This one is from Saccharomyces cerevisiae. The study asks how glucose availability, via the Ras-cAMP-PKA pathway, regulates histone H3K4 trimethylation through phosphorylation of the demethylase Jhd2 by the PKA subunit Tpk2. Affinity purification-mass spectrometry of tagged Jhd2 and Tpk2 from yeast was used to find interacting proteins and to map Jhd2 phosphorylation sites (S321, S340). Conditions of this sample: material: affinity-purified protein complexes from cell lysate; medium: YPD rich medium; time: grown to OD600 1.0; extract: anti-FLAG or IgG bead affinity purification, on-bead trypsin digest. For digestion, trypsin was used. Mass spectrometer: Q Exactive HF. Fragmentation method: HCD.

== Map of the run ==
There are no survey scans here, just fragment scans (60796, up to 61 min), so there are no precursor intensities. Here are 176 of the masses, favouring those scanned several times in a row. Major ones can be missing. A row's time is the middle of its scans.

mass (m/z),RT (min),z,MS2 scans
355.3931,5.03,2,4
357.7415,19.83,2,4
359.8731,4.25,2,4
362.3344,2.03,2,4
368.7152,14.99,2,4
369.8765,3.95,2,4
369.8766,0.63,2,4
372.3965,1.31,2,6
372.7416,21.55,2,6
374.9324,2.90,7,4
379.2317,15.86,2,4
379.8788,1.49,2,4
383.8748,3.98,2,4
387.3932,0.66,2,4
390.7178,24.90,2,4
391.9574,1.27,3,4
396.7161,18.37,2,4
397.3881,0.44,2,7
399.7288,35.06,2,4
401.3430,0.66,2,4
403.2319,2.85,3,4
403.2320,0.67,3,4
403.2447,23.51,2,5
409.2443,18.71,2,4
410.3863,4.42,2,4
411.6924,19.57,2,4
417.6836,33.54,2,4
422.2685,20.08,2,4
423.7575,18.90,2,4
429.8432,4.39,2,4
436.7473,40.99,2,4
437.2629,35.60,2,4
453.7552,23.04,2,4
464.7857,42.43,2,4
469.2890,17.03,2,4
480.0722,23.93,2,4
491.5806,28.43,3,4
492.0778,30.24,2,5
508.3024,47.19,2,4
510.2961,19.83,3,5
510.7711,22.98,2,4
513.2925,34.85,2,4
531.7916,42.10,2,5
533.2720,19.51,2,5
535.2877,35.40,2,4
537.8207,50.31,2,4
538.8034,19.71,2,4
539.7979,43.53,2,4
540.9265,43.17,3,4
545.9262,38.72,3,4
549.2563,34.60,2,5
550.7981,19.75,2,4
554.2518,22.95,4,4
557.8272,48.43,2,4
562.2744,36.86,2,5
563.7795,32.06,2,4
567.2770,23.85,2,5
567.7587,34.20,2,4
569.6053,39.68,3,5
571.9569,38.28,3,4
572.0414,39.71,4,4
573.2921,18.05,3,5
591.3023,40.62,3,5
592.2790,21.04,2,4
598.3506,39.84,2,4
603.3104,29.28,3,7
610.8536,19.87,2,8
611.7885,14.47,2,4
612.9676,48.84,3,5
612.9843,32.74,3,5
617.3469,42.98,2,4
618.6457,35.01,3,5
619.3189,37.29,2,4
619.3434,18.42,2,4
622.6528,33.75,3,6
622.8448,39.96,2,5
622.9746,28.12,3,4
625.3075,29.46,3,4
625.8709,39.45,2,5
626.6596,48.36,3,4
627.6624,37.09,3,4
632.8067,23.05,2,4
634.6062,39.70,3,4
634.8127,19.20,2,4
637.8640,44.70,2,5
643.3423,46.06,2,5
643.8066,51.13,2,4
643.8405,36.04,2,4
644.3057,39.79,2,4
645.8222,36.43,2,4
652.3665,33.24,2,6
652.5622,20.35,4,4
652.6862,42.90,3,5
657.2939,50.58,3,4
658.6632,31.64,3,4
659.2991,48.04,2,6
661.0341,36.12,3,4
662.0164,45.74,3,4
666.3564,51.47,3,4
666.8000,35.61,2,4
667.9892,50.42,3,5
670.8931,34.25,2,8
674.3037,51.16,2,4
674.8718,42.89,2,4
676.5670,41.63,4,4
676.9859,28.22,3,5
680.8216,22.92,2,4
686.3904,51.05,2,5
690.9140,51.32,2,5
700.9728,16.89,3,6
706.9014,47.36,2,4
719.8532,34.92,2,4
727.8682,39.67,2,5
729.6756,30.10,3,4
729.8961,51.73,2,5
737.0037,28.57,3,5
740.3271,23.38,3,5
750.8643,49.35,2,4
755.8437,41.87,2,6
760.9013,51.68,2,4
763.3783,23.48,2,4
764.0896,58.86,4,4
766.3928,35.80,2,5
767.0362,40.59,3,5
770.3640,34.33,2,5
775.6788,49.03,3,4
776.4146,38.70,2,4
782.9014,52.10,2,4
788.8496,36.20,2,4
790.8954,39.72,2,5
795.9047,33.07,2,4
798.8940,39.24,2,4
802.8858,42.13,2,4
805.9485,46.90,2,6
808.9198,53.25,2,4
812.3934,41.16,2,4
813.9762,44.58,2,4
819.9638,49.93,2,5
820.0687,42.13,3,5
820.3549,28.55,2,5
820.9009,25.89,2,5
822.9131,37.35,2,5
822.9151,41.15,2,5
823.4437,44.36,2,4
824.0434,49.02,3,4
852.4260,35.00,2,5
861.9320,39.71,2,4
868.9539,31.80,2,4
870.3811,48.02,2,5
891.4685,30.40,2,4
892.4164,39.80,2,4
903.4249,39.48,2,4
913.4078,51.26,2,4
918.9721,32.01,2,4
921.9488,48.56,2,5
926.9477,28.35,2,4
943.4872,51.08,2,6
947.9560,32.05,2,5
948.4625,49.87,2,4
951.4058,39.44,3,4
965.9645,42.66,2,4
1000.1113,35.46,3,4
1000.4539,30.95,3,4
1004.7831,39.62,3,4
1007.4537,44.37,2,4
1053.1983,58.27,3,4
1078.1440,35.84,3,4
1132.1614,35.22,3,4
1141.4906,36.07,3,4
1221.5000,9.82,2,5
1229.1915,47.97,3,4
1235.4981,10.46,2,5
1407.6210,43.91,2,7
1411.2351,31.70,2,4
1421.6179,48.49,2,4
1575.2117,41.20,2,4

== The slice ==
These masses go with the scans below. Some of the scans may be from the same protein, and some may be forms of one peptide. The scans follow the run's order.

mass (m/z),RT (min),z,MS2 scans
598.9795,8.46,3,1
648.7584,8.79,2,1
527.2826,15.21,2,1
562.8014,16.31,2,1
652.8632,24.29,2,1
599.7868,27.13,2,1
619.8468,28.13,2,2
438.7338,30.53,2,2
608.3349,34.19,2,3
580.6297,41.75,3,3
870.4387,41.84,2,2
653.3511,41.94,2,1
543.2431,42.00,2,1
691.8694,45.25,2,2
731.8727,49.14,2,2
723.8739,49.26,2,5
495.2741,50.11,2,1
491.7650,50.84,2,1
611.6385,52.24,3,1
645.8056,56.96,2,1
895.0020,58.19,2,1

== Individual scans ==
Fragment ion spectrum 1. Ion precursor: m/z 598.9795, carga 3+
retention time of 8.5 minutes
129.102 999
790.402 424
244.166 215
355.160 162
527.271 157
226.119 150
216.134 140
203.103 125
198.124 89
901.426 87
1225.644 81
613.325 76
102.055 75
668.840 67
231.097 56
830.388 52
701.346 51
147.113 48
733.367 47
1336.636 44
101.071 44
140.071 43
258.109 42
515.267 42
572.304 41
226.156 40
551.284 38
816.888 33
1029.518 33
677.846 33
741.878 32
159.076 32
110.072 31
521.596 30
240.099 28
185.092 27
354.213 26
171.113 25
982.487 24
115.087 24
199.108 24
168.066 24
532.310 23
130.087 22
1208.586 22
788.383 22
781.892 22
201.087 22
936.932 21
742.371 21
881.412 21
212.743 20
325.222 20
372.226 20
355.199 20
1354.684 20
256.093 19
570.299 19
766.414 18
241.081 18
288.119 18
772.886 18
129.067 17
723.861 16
Explained peaks:
m/z 147.113: y1 +K
m/z 244.166: y2 +P
m/z 372.226: y3 +Q
m/z 572.304: y5 +AE
m/z 701.346: y6 +E
m/z 830.388: y7 +E
m/z 901.426: y8 +A
m/z 1029.518: y9 +K
m/z 515.267: y9++
m/z 1225.644: y11 +PV
m/z 613.325: y11++
m/z 1354.684: y12 +E
m/z 677.846: y12++
m/z 741.878: y13++ +Q
m/z 790.402: y14++ +P
m/z 527.271: y14+++
m/z 216.134: b2 +SK
m/z 766.414: b7
m/z 129.102: y1-H2O
m/z 130.087: y1-NH3
m/z 226.156: y2-H2O
m/z 354.213: y3-H2O
m/z 355.199: y3-NH3
m/z 668.840: y12-H2O++
m/z 733.367: y13-NH3++
m/z 781.892: y14-NH3++
m/z 198.124: b2-H2O
m/z 199.108: b2-NH3
m/z 201.087: AE internal
m/z 226.119: PQ internal
m/z 240.099: QE-H2O internal
m/z 258.109: QE internal
m/z 325.222: PVK internal
m/z 355.160: PQE internal
m/z 551.284: PQEPV internal
m/z 101.071: Q immonium
m/z 102.055: E immonium
Suggested sequence: SKPQEPVKAEEAEQPK
Reliability: 0.99
Could also be: none found
From: Actin-binding protein (ABP1, P15891)

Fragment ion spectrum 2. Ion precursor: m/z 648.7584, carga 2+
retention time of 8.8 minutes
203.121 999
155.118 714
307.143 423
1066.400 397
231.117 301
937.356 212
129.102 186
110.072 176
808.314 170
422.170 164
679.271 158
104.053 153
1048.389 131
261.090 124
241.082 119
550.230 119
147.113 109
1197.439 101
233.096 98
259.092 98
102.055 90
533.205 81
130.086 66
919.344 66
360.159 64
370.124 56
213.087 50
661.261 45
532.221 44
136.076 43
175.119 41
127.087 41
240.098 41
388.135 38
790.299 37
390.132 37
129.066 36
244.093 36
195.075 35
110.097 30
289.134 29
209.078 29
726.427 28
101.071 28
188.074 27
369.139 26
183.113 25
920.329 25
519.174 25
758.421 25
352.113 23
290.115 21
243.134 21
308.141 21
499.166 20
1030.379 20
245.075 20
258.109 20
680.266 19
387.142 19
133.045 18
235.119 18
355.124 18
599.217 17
Explained peaks:
m/z 147.113: y1 +K
m/z 307.143: y2 +C[Carbamidomethyl]
m/z 422.170: y3 +D
m/z 550.230: y4 +Q
m/z 679.271: y5 +E
m/z 808.314: y6 +E
m/z 937.356: y7 +E
m/z 1066.400: y8 +E
m/z 1197.439: y9 +M
m/z 599.217: y9++
m/z 231.117: b2 +VM
m/z 360.159: b3 +E
m/z 129.102: y1-H2O
m/z 130.086: y1-NH3
m/z 289.134: y2-H2O
m/z 290.115: y2-NH3
m/z 532.221: y4-H2O
m/z 533.205: y4-NH3
m/z 661.261: y5-H2O
m/z 790.299: y6-H2O
m/z 919.344: y7-H2O
m/z 920.329: y7-NH3
m/z 1048.389: y8-H2O
m/z 203.121: a2
m/z 233.096: ME-CO internal
m/z 240.098: EQ-H2O internal
m/z 241.082: EE-H2O internal
m/z 244.093: QD internal
m/z 258.109: EQ internal
m/z 259.092: EE internal
m/z 261.090: ME internal
m/z 370.124: EEE-H2O internal
m/z 388.135: EEE internal
m/z 390.132: MEE internal
m/z 519.174: MEEE internal
m/z 101.071: Q immonium
m/z 102.055: E immonium
m/z 104.053: M immonium
m/z 133.045: C(cam) immonium
Suggested sequence: VMEEEEQDC[Carbamidomethyl]K
Reliability: 0.99
Could also be: none found
From: Ribonucleases P/MRP protein subunit POP8 (POP8, P38208)

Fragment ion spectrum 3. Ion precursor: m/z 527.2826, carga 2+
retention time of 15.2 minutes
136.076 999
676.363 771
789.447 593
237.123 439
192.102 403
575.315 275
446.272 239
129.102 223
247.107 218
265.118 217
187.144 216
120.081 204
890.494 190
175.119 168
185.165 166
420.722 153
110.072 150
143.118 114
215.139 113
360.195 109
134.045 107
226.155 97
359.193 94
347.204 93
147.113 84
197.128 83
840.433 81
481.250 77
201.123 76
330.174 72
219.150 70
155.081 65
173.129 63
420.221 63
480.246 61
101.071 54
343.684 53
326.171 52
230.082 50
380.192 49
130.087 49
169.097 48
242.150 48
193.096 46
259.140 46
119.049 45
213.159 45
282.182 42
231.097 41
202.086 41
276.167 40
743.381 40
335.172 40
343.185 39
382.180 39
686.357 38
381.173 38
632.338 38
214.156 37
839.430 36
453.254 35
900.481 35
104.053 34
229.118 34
Explained peaks:
m/z 175.119: y1 +R
m/z 276.167: y2 +T
m/z 347.204: y3 +A
m/z 446.272: y4 +V
m/z 575.315: y5 +E
m/z 676.363: y6 +T
m/z 789.447: y7 +I
m/z 890.494: y8 +T
m/z 265.118: b2 +YT
m/z 259.140: y2-NH3
m/z 330.174: y3-NH3
m/z 247.107: b2-H2O
m/z 360.195: b3-H2O
m/z 237.123: a2
m/z 187.144: TI-CO internal
m/z 197.128: TI-H2O internal
m/z 201.123: EV-CO internal
m/z 215.139: TI internal
m/z 229.118: EV internal
m/z 231.097: TE internal
m/z 136.076: Y immonium
Suggested sequence: YTITEVATR
Reliability: 0.99
Could also be: none found
From: Branched-chain-amino-acid aminotransferase, mitochondrial (BAT1, P38891)

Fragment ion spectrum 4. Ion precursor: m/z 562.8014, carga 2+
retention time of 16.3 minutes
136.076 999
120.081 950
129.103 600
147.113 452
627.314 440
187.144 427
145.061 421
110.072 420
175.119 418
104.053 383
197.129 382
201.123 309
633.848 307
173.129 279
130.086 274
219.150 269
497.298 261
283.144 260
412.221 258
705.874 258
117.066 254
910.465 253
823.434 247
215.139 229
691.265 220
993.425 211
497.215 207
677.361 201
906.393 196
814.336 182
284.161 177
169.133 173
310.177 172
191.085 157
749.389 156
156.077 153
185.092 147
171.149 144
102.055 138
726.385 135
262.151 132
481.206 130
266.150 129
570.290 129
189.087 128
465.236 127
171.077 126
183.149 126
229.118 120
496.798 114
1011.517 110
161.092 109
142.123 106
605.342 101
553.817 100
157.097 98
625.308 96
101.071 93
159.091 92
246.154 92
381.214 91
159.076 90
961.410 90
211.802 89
Explained peaks:
m/z 147.113: y1 +K
m/z 310.177: y2 +Y
m/z 570.290: y4 +PY
m/z 627.314: y5 +G
m/z 726.385: y6 +V
m/z 823.434: y7 +P
m/z 412.221: y7++
m/z 910.465: y8 +S
m/z 1011.517: y9 +T
m/z 215.139: b2 +IT
m/z 129.103: y1-H2O
m/z 130.086: y1-NH3
m/z 197.129: b2-H2O
m/z 284.161: b3-H2O
m/z 381.214: b4-H2O
m/z 187.144: a2
m/z 481.206: GPYY internal
m/z 136.076: Y immonium
Suggested sequence: ITSPVGPYYK
Reliability: 0.99
Could also be: none found
From: Branched-chain-amino-acid aminotransferase, mitochondrial (BAT1, P38891)

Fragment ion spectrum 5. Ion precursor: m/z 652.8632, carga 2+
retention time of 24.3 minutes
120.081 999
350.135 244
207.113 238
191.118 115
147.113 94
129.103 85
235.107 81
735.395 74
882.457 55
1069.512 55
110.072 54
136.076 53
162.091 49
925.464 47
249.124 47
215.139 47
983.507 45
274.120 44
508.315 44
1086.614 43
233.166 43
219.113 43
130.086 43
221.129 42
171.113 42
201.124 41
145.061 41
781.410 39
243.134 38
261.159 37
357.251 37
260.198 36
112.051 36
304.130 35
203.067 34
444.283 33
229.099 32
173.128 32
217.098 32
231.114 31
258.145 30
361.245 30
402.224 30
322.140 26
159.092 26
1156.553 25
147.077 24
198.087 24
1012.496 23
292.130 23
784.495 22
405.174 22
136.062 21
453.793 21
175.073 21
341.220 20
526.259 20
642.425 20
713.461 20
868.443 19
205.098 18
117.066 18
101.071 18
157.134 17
Explained peaks:
m/z 147.113: y1 +K
m/z 260.198: y2 +I
m/z 357.251: y3 +P
m/z 444.283: y4 +S
m/z 642.425: y6 +VV
m/z 713.461: y7 +A
m/z 784.495: y8 +A
m/z 1086.614: y12
m/z 219.113: b2 +AF
m/z 129.103: y1-H2O
m/z 130.086: y1-NH3
m/z 191.118: a2
m/z 274.120: FGS-H2O internal
m/z 292.130: FGS internal
m/z 341.220: AAVV internal
m/z 120.081: F immonium
Suggested sequence: AFGSGTAAVVSPIK
Reliability: 0.95
Could also be: none found
From: Branched-chain-amino-acid aminotransferase, mitochondrial (BAT1, P38891)

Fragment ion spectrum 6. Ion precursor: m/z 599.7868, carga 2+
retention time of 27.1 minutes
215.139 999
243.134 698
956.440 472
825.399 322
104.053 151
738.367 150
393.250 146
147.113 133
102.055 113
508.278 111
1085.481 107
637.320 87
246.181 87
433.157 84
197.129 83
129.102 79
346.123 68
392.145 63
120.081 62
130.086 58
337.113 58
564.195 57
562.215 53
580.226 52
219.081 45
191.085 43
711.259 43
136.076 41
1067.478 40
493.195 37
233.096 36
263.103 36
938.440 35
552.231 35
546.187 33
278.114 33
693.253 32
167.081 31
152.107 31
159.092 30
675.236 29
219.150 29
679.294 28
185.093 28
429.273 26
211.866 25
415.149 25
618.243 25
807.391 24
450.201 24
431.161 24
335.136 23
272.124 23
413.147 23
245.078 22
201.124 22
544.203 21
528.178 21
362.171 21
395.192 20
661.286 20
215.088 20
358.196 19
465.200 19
Explained peaks:
m/z 147.113: y1 +K
m/z 246.181: y2 +V
m/z 393.250: y3 +F
m/z 508.278: y4 +D
m/z 637.320: y5 +E
m/z 738.367: y6 +T
m/z 825.399: y7 +S
m/z 956.440: y8 +M
m/z 1085.481: y9 +E
m/z 243.134: b2 +LE
m/z 129.102: y1-H2O
m/z 130.086: y1-NH3
m/z 807.391: y7-H2O
m/z 1067.478: y9-H2O
m/z 215.139: a2
m/z 191.085: MS-CO internal
m/z 219.081: MS internal
m/z 245.078: ED internal
m/z 263.103: DF internal
m/z 346.123: TED internal
m/z 362.171: DFV internal
m/z 392.145: EDF internal
m/z 433.157: STED internal
m/z 493.195: TEDF internal
m/z 102.055: E immonium
m/z 104.053: M immonium
m/z 120.081: F immonium
Suggested sequence: LEMSTEDFVK
Reliability: 0.99
Could also be: none found
From: Small ribosomal subunit protein uS19 (RPS15, Q01855)

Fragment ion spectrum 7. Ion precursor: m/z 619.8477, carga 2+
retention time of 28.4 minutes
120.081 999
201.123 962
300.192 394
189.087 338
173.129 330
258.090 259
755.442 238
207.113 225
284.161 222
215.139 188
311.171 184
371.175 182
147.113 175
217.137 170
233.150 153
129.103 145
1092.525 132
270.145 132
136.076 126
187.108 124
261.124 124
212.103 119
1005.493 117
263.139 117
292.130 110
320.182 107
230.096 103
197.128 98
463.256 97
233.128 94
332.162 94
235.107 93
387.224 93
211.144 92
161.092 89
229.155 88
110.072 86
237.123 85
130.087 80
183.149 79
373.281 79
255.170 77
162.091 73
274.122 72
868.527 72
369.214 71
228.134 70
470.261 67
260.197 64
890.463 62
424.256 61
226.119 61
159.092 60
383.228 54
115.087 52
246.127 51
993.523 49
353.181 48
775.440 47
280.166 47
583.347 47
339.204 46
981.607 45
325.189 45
Explained peaks:
m/z 147.113: y1 +K
m/z 755.442: y7
m/z 868.527: y8 +L
m/z 981.607: y9 +I
m/z 258.090: b2 +PC[Carbamidomethyl]
m/z 371.175: b3 +I
m/z 129.103: y1-H2O
m/z 130.087: y1-NH3
m/z 201.123: y2-NH3
m/z 230.096: a2
m/z 339.204: LPQ internal
Suggested sequence: PC[Carbamidomethyl]ILPQLQAAK
Reliability: 0.65
Could also be: none found
From: Branched-chain-amino-acid aminotransferase, mitochondrial (BAT1, P38891), if the peptide is right

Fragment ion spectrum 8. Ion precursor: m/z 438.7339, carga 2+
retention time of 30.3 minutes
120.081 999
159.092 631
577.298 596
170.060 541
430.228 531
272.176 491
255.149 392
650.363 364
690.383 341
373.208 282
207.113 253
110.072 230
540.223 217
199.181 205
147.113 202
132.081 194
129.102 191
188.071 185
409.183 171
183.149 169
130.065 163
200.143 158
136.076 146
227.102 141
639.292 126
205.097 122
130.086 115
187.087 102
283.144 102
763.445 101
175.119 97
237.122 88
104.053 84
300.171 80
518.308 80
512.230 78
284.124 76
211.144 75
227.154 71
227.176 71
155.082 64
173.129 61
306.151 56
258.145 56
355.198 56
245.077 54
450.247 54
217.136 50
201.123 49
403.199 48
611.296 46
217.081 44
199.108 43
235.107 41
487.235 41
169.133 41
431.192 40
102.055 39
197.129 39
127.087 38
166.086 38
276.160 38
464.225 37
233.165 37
Explained peaks:
m/z 147.113: y1 +K
m/z 373.208: y3 +PE
m/z 430.228: y4 +G
m/z 577.298: y5 +F
m/z 690.383: y6 +L
m/z 300.171: b2 +WL
m/z 129.102: y1-H2O
m/z 130.086: y1-NH3
m/z 258.145: y2-H2O
m/z 355.198: y3-H2O
m/z 272.176: a2
m/z 127.087: GP-CO internal
m/z 155.082: GP internal
m/z 199.108: PE-CO internal
m/z 205.097: FG internal
m/z 227.102: PE internal
m/z 284.124: GPE internal
m/z 431.192: FGPE internal
m/z 102.055: E immonium
m/z 120.081: F immonium
m/z 159.092: W immonium
Suggested sequence: WLFGPEK
Reliability: 0.99
Could also be: none found
From: Branched-chain-amino-acid aminotransferase, mitochondrial (BAT1, P38891)

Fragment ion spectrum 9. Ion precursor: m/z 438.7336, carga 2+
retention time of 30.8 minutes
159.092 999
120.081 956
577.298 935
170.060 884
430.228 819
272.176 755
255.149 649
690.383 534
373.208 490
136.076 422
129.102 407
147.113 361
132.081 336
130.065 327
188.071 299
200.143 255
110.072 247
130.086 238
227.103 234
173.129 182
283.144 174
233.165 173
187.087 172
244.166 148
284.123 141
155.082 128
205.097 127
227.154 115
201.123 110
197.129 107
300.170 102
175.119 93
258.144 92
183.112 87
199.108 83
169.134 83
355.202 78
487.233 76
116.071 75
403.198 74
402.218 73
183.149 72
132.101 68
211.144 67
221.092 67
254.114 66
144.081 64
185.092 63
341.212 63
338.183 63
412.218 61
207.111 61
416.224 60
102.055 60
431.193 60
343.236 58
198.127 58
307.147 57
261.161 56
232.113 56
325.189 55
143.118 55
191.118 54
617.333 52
The same precursor as scan 8 and at about the same time. The peaks in common include that scan's b2, y1, y3, y4, y5 and y6.
Explained peaks:
m/z 147.113: y1 +K
m/z 373.208: y3 +PE
m/z 430.228: y4 +G
m/z 577.298: y5 +F
m/z 690.383: y6 +L
m/z 300.170: b2 +WL
m/z 129.102: y1-H2O
m/z 130.086: y1-NH3
m/z 258.144: y2-H2O
m/z 355.202: y3-H2O
m/z 412.218: y4-H2O
m/z 272.176: a2
m/z 155.082: GP internal
m/z 199.108: PE-CO internal
m/z 205.097: FG internal
m/z 227.103: PE internal
m/z 233.165: LF-CO internal
m/z 261.161: LF internal
m/z 284.123: GPE internal
m/z 431.193: FGPE internal
m/z 102.055: E immonium
m/z 120.081: F immonium
m/z 159.092: W immonium
Suggested sequence: WLFGPEK
Reliability: 0.99
Could also be: none found
From: Branched-chain-amino-acid aminotransferase, mitochondrial (BAT1, P38891)

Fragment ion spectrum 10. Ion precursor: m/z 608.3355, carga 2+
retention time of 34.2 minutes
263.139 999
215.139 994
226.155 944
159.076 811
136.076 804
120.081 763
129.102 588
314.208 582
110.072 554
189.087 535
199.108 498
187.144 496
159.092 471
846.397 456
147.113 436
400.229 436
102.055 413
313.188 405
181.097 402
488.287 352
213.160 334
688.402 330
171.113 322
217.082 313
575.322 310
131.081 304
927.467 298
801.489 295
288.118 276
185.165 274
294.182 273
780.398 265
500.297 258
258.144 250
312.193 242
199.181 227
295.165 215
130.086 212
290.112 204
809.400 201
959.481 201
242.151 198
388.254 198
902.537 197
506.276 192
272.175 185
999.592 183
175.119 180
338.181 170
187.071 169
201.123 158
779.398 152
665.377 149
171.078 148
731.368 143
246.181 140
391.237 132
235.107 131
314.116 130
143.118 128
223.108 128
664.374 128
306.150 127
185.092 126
Explained peaks:
m/z 263.139: y2 +PF
m/z 391.237: y3 +K
m/z 488.287: y4 +P
m/z 575.322: y5 +S
m/z 688.402: y6 +I
m/z 801.489: y7 +I
m/z 902.537: y8 +T
m/z 999.592: y9 +P
m/z 500.297: y9++
m/z 217.082: b2 +SE
m/z 189.087: a2
m/z 294.182: PTI-H2O internal
m/z 312.193: PTI internal
m/z 313.188: SPK internal
m/z 314.208: IIS internal
m/z 102.055: E immonium
m/z 120.081: F immonium
Suggested sequence: SEPTIISPKPF
Reliability: 0.99
Could also be: none found
From: Actin-binding protein (ABP1, P15891)

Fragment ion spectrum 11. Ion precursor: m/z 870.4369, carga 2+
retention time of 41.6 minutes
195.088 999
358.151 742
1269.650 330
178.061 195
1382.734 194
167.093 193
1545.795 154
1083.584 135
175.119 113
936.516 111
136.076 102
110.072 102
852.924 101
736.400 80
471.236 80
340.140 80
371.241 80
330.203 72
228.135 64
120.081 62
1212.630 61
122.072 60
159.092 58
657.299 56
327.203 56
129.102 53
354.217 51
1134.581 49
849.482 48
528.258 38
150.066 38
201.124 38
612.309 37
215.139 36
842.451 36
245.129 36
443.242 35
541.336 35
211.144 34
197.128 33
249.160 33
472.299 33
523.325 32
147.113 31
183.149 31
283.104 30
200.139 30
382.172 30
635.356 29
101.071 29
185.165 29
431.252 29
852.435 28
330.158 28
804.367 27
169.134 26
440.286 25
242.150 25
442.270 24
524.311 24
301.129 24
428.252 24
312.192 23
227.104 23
Explained peaks:
m/z 175.119: y1 +R
m/z 371.241: y3 +PV
m/z 635.356: y5 +YT
m/z 736.400: y6 +T
m/z 849.482: y7 +I
m/z 936.516: y8 +S
m/z 1083.584: y9 +F
m/z 1212.630: y10 +E
m/z 1269.650: y11 +G
m/z 1382.734: y12 +L
m/z 1545.795: y13 +Y
m/z 195.088: b2 +GH
m/z 358.151: b3 +Y
m/z 471.236: b4 +L
m/z 528.258: b5 +G
m/z 657.299: b6 +E
m/z 804.367: b7 +F
m/z 354.217: y3-NH3
m/z 340.140: b3-H2O
m/z 167.093: a2
m/z 330.158: a3
m/z 443.242: a4
m/z 169.134: PV-CO internal
m/z 197.128: PV internal
m/z 201.124: SI internal
m/z 215.139: IT internal
m/z 301.129: HY internal
m/z 110.072: H immonium
m/z 120.081: F immonium
m/z 136.076: Y immonium
Suggested sequence: GHYLGEFSITYTPVR
Reliability: 0.99
Could also be: none found
From: Small ribosomal subunit protein uS19 (RPS15, Q01855)

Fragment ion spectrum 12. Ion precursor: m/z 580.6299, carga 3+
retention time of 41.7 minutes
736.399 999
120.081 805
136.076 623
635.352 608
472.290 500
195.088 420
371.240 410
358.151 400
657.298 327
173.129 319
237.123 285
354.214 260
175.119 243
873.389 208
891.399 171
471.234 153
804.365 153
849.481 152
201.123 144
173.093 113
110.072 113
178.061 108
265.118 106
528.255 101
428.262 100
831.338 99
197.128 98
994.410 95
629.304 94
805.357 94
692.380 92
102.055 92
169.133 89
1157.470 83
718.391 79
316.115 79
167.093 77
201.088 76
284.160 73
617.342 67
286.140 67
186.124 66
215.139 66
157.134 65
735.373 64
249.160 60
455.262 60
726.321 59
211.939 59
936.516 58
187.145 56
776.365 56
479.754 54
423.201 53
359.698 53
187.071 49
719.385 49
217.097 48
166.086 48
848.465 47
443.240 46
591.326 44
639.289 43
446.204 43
The same neutral mass as scan 11, in a different charge state and at about the same time. The peaks in common include scan 11's b6, b7, y1, y3, y5, y6, y7 and y8.
Explained peaks:
m/z 175.119: y1 +R
m/z 371.240: y3 +PV
m/z 186.124: y3++
m/z 472.290: y4 +T
m/z 635.352: y5 +Y
m/z 736.399: y6 +T
m/z 849.481: y7 +I
m/z 936.516: y8 +S
m/z 195.088: b2 +GH
m/z 358.151: b3 +Y
m/z 471.234: b4 +L
m/z 528.255: b5 +G
m/z 657.298: b6 +E
m/z 804.365: b7 +F
m/z 891.399: b8 +S
m/z 446.204: b8++
m/z 354.214: y3-NH3
m/z 455.262: y4-NH3
m/z 617.342: y5-H2O
m/z 718.391: y6-H2O
m/z 359.698: y6-H2O++
m/z 639.289: b6-H2O
m/z 873.389: b8-H2O
m/z 167.093: a2
m/z 443.240: a4
m/z 629.304: a6
m/z 169.133: PV-CO internal
m/z 173.129: SI-CO internal
m/z 187.071: GE internal
m/z 187.145: IT-CO internal
m/z 197.128: PV internal
m/z 201.123: SI internal
m/z 215.139: IT internal
m/z 237.123: TY-CO internal
m/z 265.118: TY internal
m/z 102.055: E immonium
m/z 110.072: H immonium
m/z 120.081: F immonium
m/z 136.076: Y immonium
Suggested sequence: GHYLGEFSITYTPVR
Reliability: 0.99
Could also be: none found
From: Small ribosomal subunit protein uS19 (RPS15, Q01855)

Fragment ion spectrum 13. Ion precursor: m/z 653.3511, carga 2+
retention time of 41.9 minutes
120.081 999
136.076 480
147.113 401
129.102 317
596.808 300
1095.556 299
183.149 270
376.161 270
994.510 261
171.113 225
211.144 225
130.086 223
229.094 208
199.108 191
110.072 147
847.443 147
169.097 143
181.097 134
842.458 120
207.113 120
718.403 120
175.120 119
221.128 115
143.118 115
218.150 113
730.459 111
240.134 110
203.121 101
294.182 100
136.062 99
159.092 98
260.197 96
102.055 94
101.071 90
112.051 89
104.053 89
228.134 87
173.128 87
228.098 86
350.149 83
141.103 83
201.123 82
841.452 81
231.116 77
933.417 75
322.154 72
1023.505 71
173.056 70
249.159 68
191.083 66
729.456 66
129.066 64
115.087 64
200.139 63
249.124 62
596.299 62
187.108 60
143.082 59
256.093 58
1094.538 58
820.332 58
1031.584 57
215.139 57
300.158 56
Explained peaks:
m/z 147.113: y1 +K
m/z 260.197: y2 +I
m/z 718.403: y6
m/z 847.443: y7 +E
m/z 994.510: y8 +F
m/z 1095.556: y9 +T
m/z 596.808: y10++ +P
m/z 211.144: b2 +LP
m/z 933.417: b8
m/z 129.102: y1-H2O
m/z 130.086: y1-NH3
m/z 294.182: b3-H2O
m/z 183.149: a2
m/z 102.055: E immonium
m/z 120.081: F immonium
Suggested sequence: LPTFESEELIK
Reliability: 0.99
Could also be: none found
From: Branched-chain-amino-acid aminotransferase, mitochondrial (BAT1, P38891)

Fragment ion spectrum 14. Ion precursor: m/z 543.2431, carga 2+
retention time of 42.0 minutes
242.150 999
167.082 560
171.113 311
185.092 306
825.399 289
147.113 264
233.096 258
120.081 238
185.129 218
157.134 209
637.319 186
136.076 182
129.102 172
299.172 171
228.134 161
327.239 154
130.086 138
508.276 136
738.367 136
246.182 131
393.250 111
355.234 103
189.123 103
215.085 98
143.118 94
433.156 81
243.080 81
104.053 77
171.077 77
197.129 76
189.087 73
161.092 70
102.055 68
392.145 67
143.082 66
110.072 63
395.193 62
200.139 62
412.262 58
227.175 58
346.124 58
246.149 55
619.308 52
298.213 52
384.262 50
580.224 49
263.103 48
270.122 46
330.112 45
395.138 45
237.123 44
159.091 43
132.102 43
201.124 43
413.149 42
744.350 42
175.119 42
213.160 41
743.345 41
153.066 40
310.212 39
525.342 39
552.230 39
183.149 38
Relative to scan 6, this peptide measures about 113.09 Da lighter. Shared peaks include scan 6's y1, y2, y3, y4, y5, y6 and y7.
Explained peaks:
m/z 147.113: y1 +K
m/z 246.182: y2 +V
m/z 393.250: y3 +F
m/z 508.276: y4 +D
m/z 637.319: y5 +E
m/z 738.367: y6 +T
m/z 825.399: y7 +S
m/z 129.102: y1-H2O
m/z 130.086: y1-NH3
m/z 619.308: y5-H2O
m/z 243.080: b2-H2O
m/z 330.112: b3-H2O
m/z 102.055: a1
m/z 233.096: a2
m/z 346.124: TED internal
m/z 392.145: EDF internal
m/z 433.156: STED internal
m/z 104.053: M immonium
m/z 120.081: F immonium
Suggested sequence: EMSTEDFVK
Reliability: 0.99
Could also be: none found
From: Small ribosomal subunit protein uS19 (RPS15, Q01855)

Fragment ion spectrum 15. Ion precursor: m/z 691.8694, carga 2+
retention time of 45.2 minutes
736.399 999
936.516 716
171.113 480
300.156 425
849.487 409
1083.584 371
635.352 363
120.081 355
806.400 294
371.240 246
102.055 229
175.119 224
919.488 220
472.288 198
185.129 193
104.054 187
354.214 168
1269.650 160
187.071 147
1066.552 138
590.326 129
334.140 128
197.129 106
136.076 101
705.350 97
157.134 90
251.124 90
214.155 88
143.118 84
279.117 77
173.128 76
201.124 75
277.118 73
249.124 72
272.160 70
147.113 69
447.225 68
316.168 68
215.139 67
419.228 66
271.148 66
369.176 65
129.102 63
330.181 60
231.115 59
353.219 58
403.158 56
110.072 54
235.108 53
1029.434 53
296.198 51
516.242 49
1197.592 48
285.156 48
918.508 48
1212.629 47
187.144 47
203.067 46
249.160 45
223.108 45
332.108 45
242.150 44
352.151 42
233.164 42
Against scan 11, this peptide measures about 357.13 Da lighter. Recurring here: scan 11's y3, y5, y6, y7, y8, y9, y10 and y11. Shifted by that mass: that scan's b6 to 300.156 (b3 here), b7 to 447.225 (b4 here).
Explained peaks:
m/z 175.119: y1 +R
m/z 371.240: y3 +PV
m/z 472.288: y4 +T
m/z 635.352: y5 +Y
m/z 736.399: y6 +T
m/z 849.487: y7 +I
m/z 936.516: y8 +S
m/z 1083.584: y9 +F
m/z 1212.629: y10 +E
m/z 1269.650: y11 +G
m/z 171.113: b2 +LG
m/z 300.156: b3 +E
m/z 447.225: b4 +F
m/z 354.214: y3-NH3
m/z 918.508: y8-H2O
m/z 919.488: y8-NH3
m/z 1066.552: y9-NH3
m/z 516.242: b5-H2O
m/z 143.118: a2
m/z 272.160: a3
m/z 419.228: a4
m/z 173.128: SI-CO internal
m/z 187.071: GE internal
m/z 187.144: IT-CO internal
m/z 197.129: PV internal
m/z 201.124: SI internal
m/z 215.139: IT internal
m/z 235.108: FS internal
m/z 249.124: EF-CO internal
m/z 277.118: EF internal
m/z 334.140: GEF internal
m/z 102.055: E immonium
m/z 120.081: F immonium
m/z 136.076: Y immonium
Suggested sequence: LGEFSITYTPVR
Reliability: 0.99
Could also be: none found
From: Small ribosomal subunit protein uS19 (RPS15, Q01855)

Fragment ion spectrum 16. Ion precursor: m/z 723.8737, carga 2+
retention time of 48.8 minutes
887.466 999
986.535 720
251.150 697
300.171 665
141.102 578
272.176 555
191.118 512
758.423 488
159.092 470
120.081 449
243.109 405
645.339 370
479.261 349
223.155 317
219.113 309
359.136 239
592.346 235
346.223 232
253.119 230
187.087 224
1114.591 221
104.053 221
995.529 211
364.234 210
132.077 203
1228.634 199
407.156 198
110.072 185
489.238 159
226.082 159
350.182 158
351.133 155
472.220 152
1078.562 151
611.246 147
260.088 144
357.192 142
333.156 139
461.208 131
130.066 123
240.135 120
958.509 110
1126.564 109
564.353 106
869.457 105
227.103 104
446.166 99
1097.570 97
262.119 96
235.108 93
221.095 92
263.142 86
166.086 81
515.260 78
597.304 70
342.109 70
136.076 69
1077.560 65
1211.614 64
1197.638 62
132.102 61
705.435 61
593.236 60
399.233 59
Explained peaks:
m/z 132.102: y1 +L
m/z 263.142: y2 +M
m/z 489.238: y4 +PE
m/z 645.339: y5 +R
m/z 758.423: y6 +I
m/z 887.466: y7 +E
m/z 986.535: y8 +V
m/z 1114.591: y9 +Q
m/z 1228.634: y10 +N
m/z 219.113: b2 +AF
m/z 333.156: b3 +N
m/z 958.509: b8
m/z 869.457: y7-H2O
m/z 1097.570: y9-NH3
m/z 1211.614: y10-NH3
m/z 191.118: a2
m/z 399.233: EIR internal
m/z 104.053: M immonium
m/z 120.081: F immonium
Suggested sequence: AFNQVEIRPEML
Reliability: 0.99
Could also be: none found
From: Small ribosomal subunit protein uS19 (RPS15, Q01855)

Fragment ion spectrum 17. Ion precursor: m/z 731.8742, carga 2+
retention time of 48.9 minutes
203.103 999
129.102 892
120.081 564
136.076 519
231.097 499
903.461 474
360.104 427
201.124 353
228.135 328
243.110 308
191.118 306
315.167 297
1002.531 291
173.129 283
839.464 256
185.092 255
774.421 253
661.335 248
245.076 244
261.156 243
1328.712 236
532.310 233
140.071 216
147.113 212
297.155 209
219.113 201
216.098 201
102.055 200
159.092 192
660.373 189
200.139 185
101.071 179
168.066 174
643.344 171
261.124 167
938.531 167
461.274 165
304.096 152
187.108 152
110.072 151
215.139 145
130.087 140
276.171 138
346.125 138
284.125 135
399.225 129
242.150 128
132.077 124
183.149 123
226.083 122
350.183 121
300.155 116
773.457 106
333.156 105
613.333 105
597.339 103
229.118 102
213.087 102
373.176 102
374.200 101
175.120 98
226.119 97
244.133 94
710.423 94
Against scan 16, the neutral mass is about 16.00 Da heavier. Recurring here: that scan's b2 and b3. Shifted by that mass: scan 16's y5 to 661.335, y6 to 774.421, y7 to 903.461, y8 to 1002.531.
Explained peaks:
m/z 661.335: y5
m/z 774.421: y6 +I
m/z 903.461: y7 +E
m/z 1002.531: y8 +V
m/z 219.113: b2 +AF
m/z 333.156: b3 +N
m/z 215.139: y2-CH4SO
m/z 597.339: y5-CH4SO
m/z 710.423: y6-CH4SO
m/z 839.464: y7-CH4SO
m/z 938.531: y8-CH4SO
m/z 191.118: a2
m/z 101.071: Q immonium
m/z 102.055: E immonium
m/z 120.081: F immonium
Suggested sequence: AFNQVEIRPEM[Oxidation]L
Reliability: 0.75
Could also be: none found
From: Small ribosomal subunit protein uS19 (RPS15, Q01855), if the peptide is right

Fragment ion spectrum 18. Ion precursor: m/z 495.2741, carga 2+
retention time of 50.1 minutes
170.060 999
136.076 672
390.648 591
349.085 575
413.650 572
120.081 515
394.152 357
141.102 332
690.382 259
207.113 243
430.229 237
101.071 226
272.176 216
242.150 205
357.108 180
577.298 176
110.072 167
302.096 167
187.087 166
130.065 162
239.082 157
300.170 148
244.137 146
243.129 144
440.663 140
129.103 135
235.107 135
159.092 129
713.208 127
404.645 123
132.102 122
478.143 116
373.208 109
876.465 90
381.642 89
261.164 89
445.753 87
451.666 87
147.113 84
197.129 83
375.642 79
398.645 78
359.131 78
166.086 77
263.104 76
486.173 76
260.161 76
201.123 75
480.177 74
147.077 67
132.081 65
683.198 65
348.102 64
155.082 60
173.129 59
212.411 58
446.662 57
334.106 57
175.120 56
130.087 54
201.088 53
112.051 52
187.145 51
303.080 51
Against scan 8, this peptide measures about 113.08 Da heavier. Shared peaks include that scan's y1, y3, y4, y5 and y6.
Explained peaks:
m/z 147.113: y1 +K
m/z 373.208: y3 +PE
m/z 430.229: y4 +G
m/z 577.298: y5 +F
m/z 690.382: y6 +L
m/z 876.465: y7 +W
m/z 300.170: b2 +LW
m/z 129.103: y1-H2O
m/z 130.087: y1-NH3
m/z 272.176: a2
m/z 120.081: F immonium
m/z 159.092: W immonium
Suggested sequence: LWLFGPEK
Reliability: 0.95
Could also be: none found
From: Branched-chain-amino-acid aminotransferase, mitochondrial (BAT1, P38891)

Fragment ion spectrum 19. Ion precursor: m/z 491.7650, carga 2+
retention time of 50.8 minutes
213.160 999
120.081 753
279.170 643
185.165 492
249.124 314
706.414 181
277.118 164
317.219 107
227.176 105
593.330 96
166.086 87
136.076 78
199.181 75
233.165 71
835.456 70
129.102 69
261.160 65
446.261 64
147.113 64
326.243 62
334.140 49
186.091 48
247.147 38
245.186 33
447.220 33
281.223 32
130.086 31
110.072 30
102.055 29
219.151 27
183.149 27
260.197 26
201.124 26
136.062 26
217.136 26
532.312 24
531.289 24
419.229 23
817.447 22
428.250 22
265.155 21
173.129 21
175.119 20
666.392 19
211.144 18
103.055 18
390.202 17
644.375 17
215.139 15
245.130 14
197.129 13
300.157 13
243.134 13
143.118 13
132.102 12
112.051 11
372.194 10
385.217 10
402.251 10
Explained peaks:
m/z 147.113: y1 +K
m/z 260.197: y2 +L
m/z 317.219: y3 +G
m/z 446.261: y4 +E
m/z 593.330: y5 +F
m/z 706.414: y6 +L
m/z 835.456: y7 +E
m/z 277.118: b2 +FE
m/z 390.202: b3 +L
m/z 129.102: y1-H2O
m/z 130.086: y1-NH3
m/z 428.250: y4-H2O
m/z 817.447: y7-H2O
m/z 372.194: b3-H2O
m/z 249.124: a2
m/z 300.157: EGL internal
m/z 334.140: FEG internal
m/z 102.055: E immonium
m/z 120.081: F immonium
Suggested sequence: FELFEGLK
Reliability: 0.99
Could also be: none found
From: Branched-chain-amino-acid aminotransferase, mitochondrial (BAT1, P38891)

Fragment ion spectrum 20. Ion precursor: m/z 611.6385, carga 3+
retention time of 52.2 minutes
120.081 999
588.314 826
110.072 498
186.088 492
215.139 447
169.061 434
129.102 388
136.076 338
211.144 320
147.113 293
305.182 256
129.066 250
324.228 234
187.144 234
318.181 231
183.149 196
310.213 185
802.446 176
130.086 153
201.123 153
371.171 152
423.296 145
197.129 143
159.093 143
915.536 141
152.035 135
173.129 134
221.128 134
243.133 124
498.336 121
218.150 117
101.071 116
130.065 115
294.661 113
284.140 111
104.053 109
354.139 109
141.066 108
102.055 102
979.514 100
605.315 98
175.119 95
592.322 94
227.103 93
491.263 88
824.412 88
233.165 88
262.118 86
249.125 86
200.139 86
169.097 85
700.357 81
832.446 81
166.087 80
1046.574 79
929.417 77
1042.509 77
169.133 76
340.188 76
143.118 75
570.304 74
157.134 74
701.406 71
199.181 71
Explained peaks:
m/z 147.113: y1 +K
m/z 218.150: y2 +A
m/z 305.182: y3 +S
m/z 491.263: y4 +W
m/z 588.314: y5 +P
m/z 294.661: y5++
m/z 701.406: y6 +I
m/z 802.446: y7 +T
m/z 915.536: y8 +L
m/z 1046.574: y9 +M
m/z 592.322: y10++ +H
m/z 700.357: y12++ +TD
m/z 824.412: y14++ +TF
m/z 186.088: b2 +GQ
m/z 129.102: y1-H2O
m/z 130.086: y1-NH3
m/z 200.139: y2-H2O
m/z 201.123: y2-NH3
m/z 570.304: y5-H2O
m/z 169.061: b2-NH3
m/z 183.149: IP-CO internal
m/z 187.144: LT-CO internal
m/z 197.129: LT-H2O internal
m/z 211.144: IP internal
m/z 215.139: LT internal
m/z 221.128: TF-CO internal
m/z 249.125: TF internal
m/z 284.140: PW internal
m/z 354.139: TDH internal
m/z 371.171: PWS internal
m/z 101.071: Q immonium
m/z 104.053: M immonium
m/z 110.072: H immonium
m/z 120.081: F immonium
m/z 159.093: W immonium
Suggested sequence: GQTFTDHMLTIPWSAK
Reliability: 0.99
Could also be: none found
From: Branched-chain-amino-acid aminotransferase, mitochondrial (BAT1, P38891)

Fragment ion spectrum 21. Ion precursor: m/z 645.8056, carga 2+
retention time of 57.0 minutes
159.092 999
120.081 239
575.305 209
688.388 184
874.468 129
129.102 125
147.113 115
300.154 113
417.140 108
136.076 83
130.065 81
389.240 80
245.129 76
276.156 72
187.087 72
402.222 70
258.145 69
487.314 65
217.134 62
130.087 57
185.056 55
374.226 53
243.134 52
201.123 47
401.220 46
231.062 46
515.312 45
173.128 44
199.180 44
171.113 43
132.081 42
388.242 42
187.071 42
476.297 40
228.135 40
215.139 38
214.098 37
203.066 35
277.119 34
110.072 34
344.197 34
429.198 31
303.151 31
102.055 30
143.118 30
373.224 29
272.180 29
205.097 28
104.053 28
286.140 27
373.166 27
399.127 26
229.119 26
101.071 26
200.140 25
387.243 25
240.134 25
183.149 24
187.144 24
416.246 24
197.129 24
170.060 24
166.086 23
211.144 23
Explained peaks:
m/z 147.113: y1 +K
m/z 276.156: y2 +E
m/z 389.240: y3 +L
m/z 575.305: y5 +GE
m/z 688.388: y6 +L
m/z 874.468: y7 +W
m/z 231.062: b2 +DD
m/z 417.140: b3 +W
m/z 129.102: y1-H2O
m/z 130.087: y1-NH3
m/z 258.145: y2-H2O
m/z 399.127: b3-H2O
m/z 203.066: a2
m/z 143.118: LG-CO internal
m/z 171.113: LG internal
m/z 187.071: GE internal
m/z 215.139: EL-CO internal
m/z 243.134: EL internal
m/z 300.154: LGE internal
m/z 373.166: WW internal
m/z 429.198: GELE internal
m/z 102.055: E immonium
m/z 159.092: W immonium
Suggested sequence: DDWWLGELEK
Reliability: 0.99
Could also be: none found
From: Actin-binding protein (ABP1, P15891)

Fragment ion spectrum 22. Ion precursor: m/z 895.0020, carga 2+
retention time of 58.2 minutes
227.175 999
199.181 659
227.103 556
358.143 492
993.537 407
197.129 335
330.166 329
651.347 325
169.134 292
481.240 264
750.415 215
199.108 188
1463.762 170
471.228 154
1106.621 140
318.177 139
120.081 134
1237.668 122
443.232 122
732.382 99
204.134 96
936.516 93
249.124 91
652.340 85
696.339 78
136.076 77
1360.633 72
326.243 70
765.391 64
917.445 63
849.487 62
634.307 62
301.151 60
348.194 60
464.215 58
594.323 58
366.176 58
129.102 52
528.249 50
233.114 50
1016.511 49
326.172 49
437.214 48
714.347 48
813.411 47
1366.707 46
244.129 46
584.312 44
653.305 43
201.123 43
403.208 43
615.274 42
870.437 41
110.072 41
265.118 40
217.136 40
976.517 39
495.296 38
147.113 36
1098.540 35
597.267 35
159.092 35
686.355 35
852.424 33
Explained peaks:
m/z 147.113: y1 +K
m/z 204.134: y2 +G
m/z 318.177: y3 +N
m/z 481.240: y4 +Y
m/z 594.323: y5 +I
m/z 651.347: y6 +G
m/z 750.415: y7 +V
m/z 849.487: y8 +V
m/z 936.516: y9 +S
m/z 993.537: y10 +G
m/z 1106.621: y11 +I
m/z 1237.668: y12 +M
m/z 1366.707: y13 +E
m/z 1463.762: y14 +P
m/z 732.382: y14++
m/z 227.175: b2 +II
m/z 326.243: b3 +V
m/z 129.102: y1-H2O
m/z 301.151: y3-NH3
m/z 464.215: y4-NH3
m/z 976.517: y10-NH3
m/z 199.181: a2
m/z 169.134: VP-CO internal
m/z 197.129: VP internal
m/z 199.108: PE-CO internal
m/z 227.103: PE internal
m/z 244.129: GSV internal
m/z 326.172: VPE internal
m/z 358.143: PEM internal
m/z 471.228: PEMI internal
m/z 528.249: PEMIG internal
m/z 136.076: Y immonium
Suggested sequence: IIVPEMIGSVVGIYNGK
Reliability: 0.99
Could also be: none found
From: Small ribosomal subunit protein uS19 (RPS15, Q01855)

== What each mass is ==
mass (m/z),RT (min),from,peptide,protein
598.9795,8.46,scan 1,SKPQEPVKAEEAEQPK,ABP1
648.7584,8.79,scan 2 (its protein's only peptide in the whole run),VMEEEEQDC[Carbamidomethyl]K,POP8 (rests on one peptide)
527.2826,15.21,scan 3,YTITEVATR,BAT1
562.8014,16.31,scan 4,ITSPVGPYYK,BAT1
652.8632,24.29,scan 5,AFGSGTAAVVSPIK,BAT1
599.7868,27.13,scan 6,LEMSTEDFVK,RPS15
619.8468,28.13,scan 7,PC[Carbamidomethyl]ILPQLQAAK (uncertain),"BAT1, if the peptide is right"
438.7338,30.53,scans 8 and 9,WLFGPEK,BAT1
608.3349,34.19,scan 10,SEPTIISPKPF,ABP1
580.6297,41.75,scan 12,GHYLGEFSITYTPVR,RPS15
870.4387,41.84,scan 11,GHYLGEFSITYTPVR,RPS15
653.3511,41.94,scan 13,LPTFESEELIK,BAT1
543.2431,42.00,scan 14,EMSTEDFVK,RPS15
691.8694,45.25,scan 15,LGEFSITYTPVR,RPS15
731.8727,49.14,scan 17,AFNQVEIRPEM[Oxidation]L (uncertain),"RPS15, if the peptide is right"
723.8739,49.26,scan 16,AFNQVEIRPEML,RPS15
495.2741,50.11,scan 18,LWLFGPEK,BAT1
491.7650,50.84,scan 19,FELFEGLK,BAT1
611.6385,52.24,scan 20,GQTFTDHMLTIPWSAK,BAT1
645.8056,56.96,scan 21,DDWWLGELEK,ABP1
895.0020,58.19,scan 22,IIVPEMIGSVVGIYNGK,RPS15

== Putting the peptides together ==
- Scans 1, 10 and 21: 3 peptides of Actin-binding protein (ABP1, P15891). These scans cover residues 383-409 and 567-576 of its 592 residues.
- Scans 3, 4, 5, 8, 9, 13, 18, 19 and 20: 8 peptides of Branched-chain-amino-acid aminotransferase, mitochondrial (BAT1, P38891). These scans cover residues 48-63, 90-97, 127-137, 184-193, 243-250, 312-320 and 329-342 of its 393 residues. Scan 7 may belong here too.
- Scans 6, 11, 12, 14, 15, 16 and 22: 6 peptides of Small ribosomal subunit protein uS19 (RPS15, Q01855). These scans cover residues 26-35 and 84-127 of its 142 residues. Scan 17 may belong here too.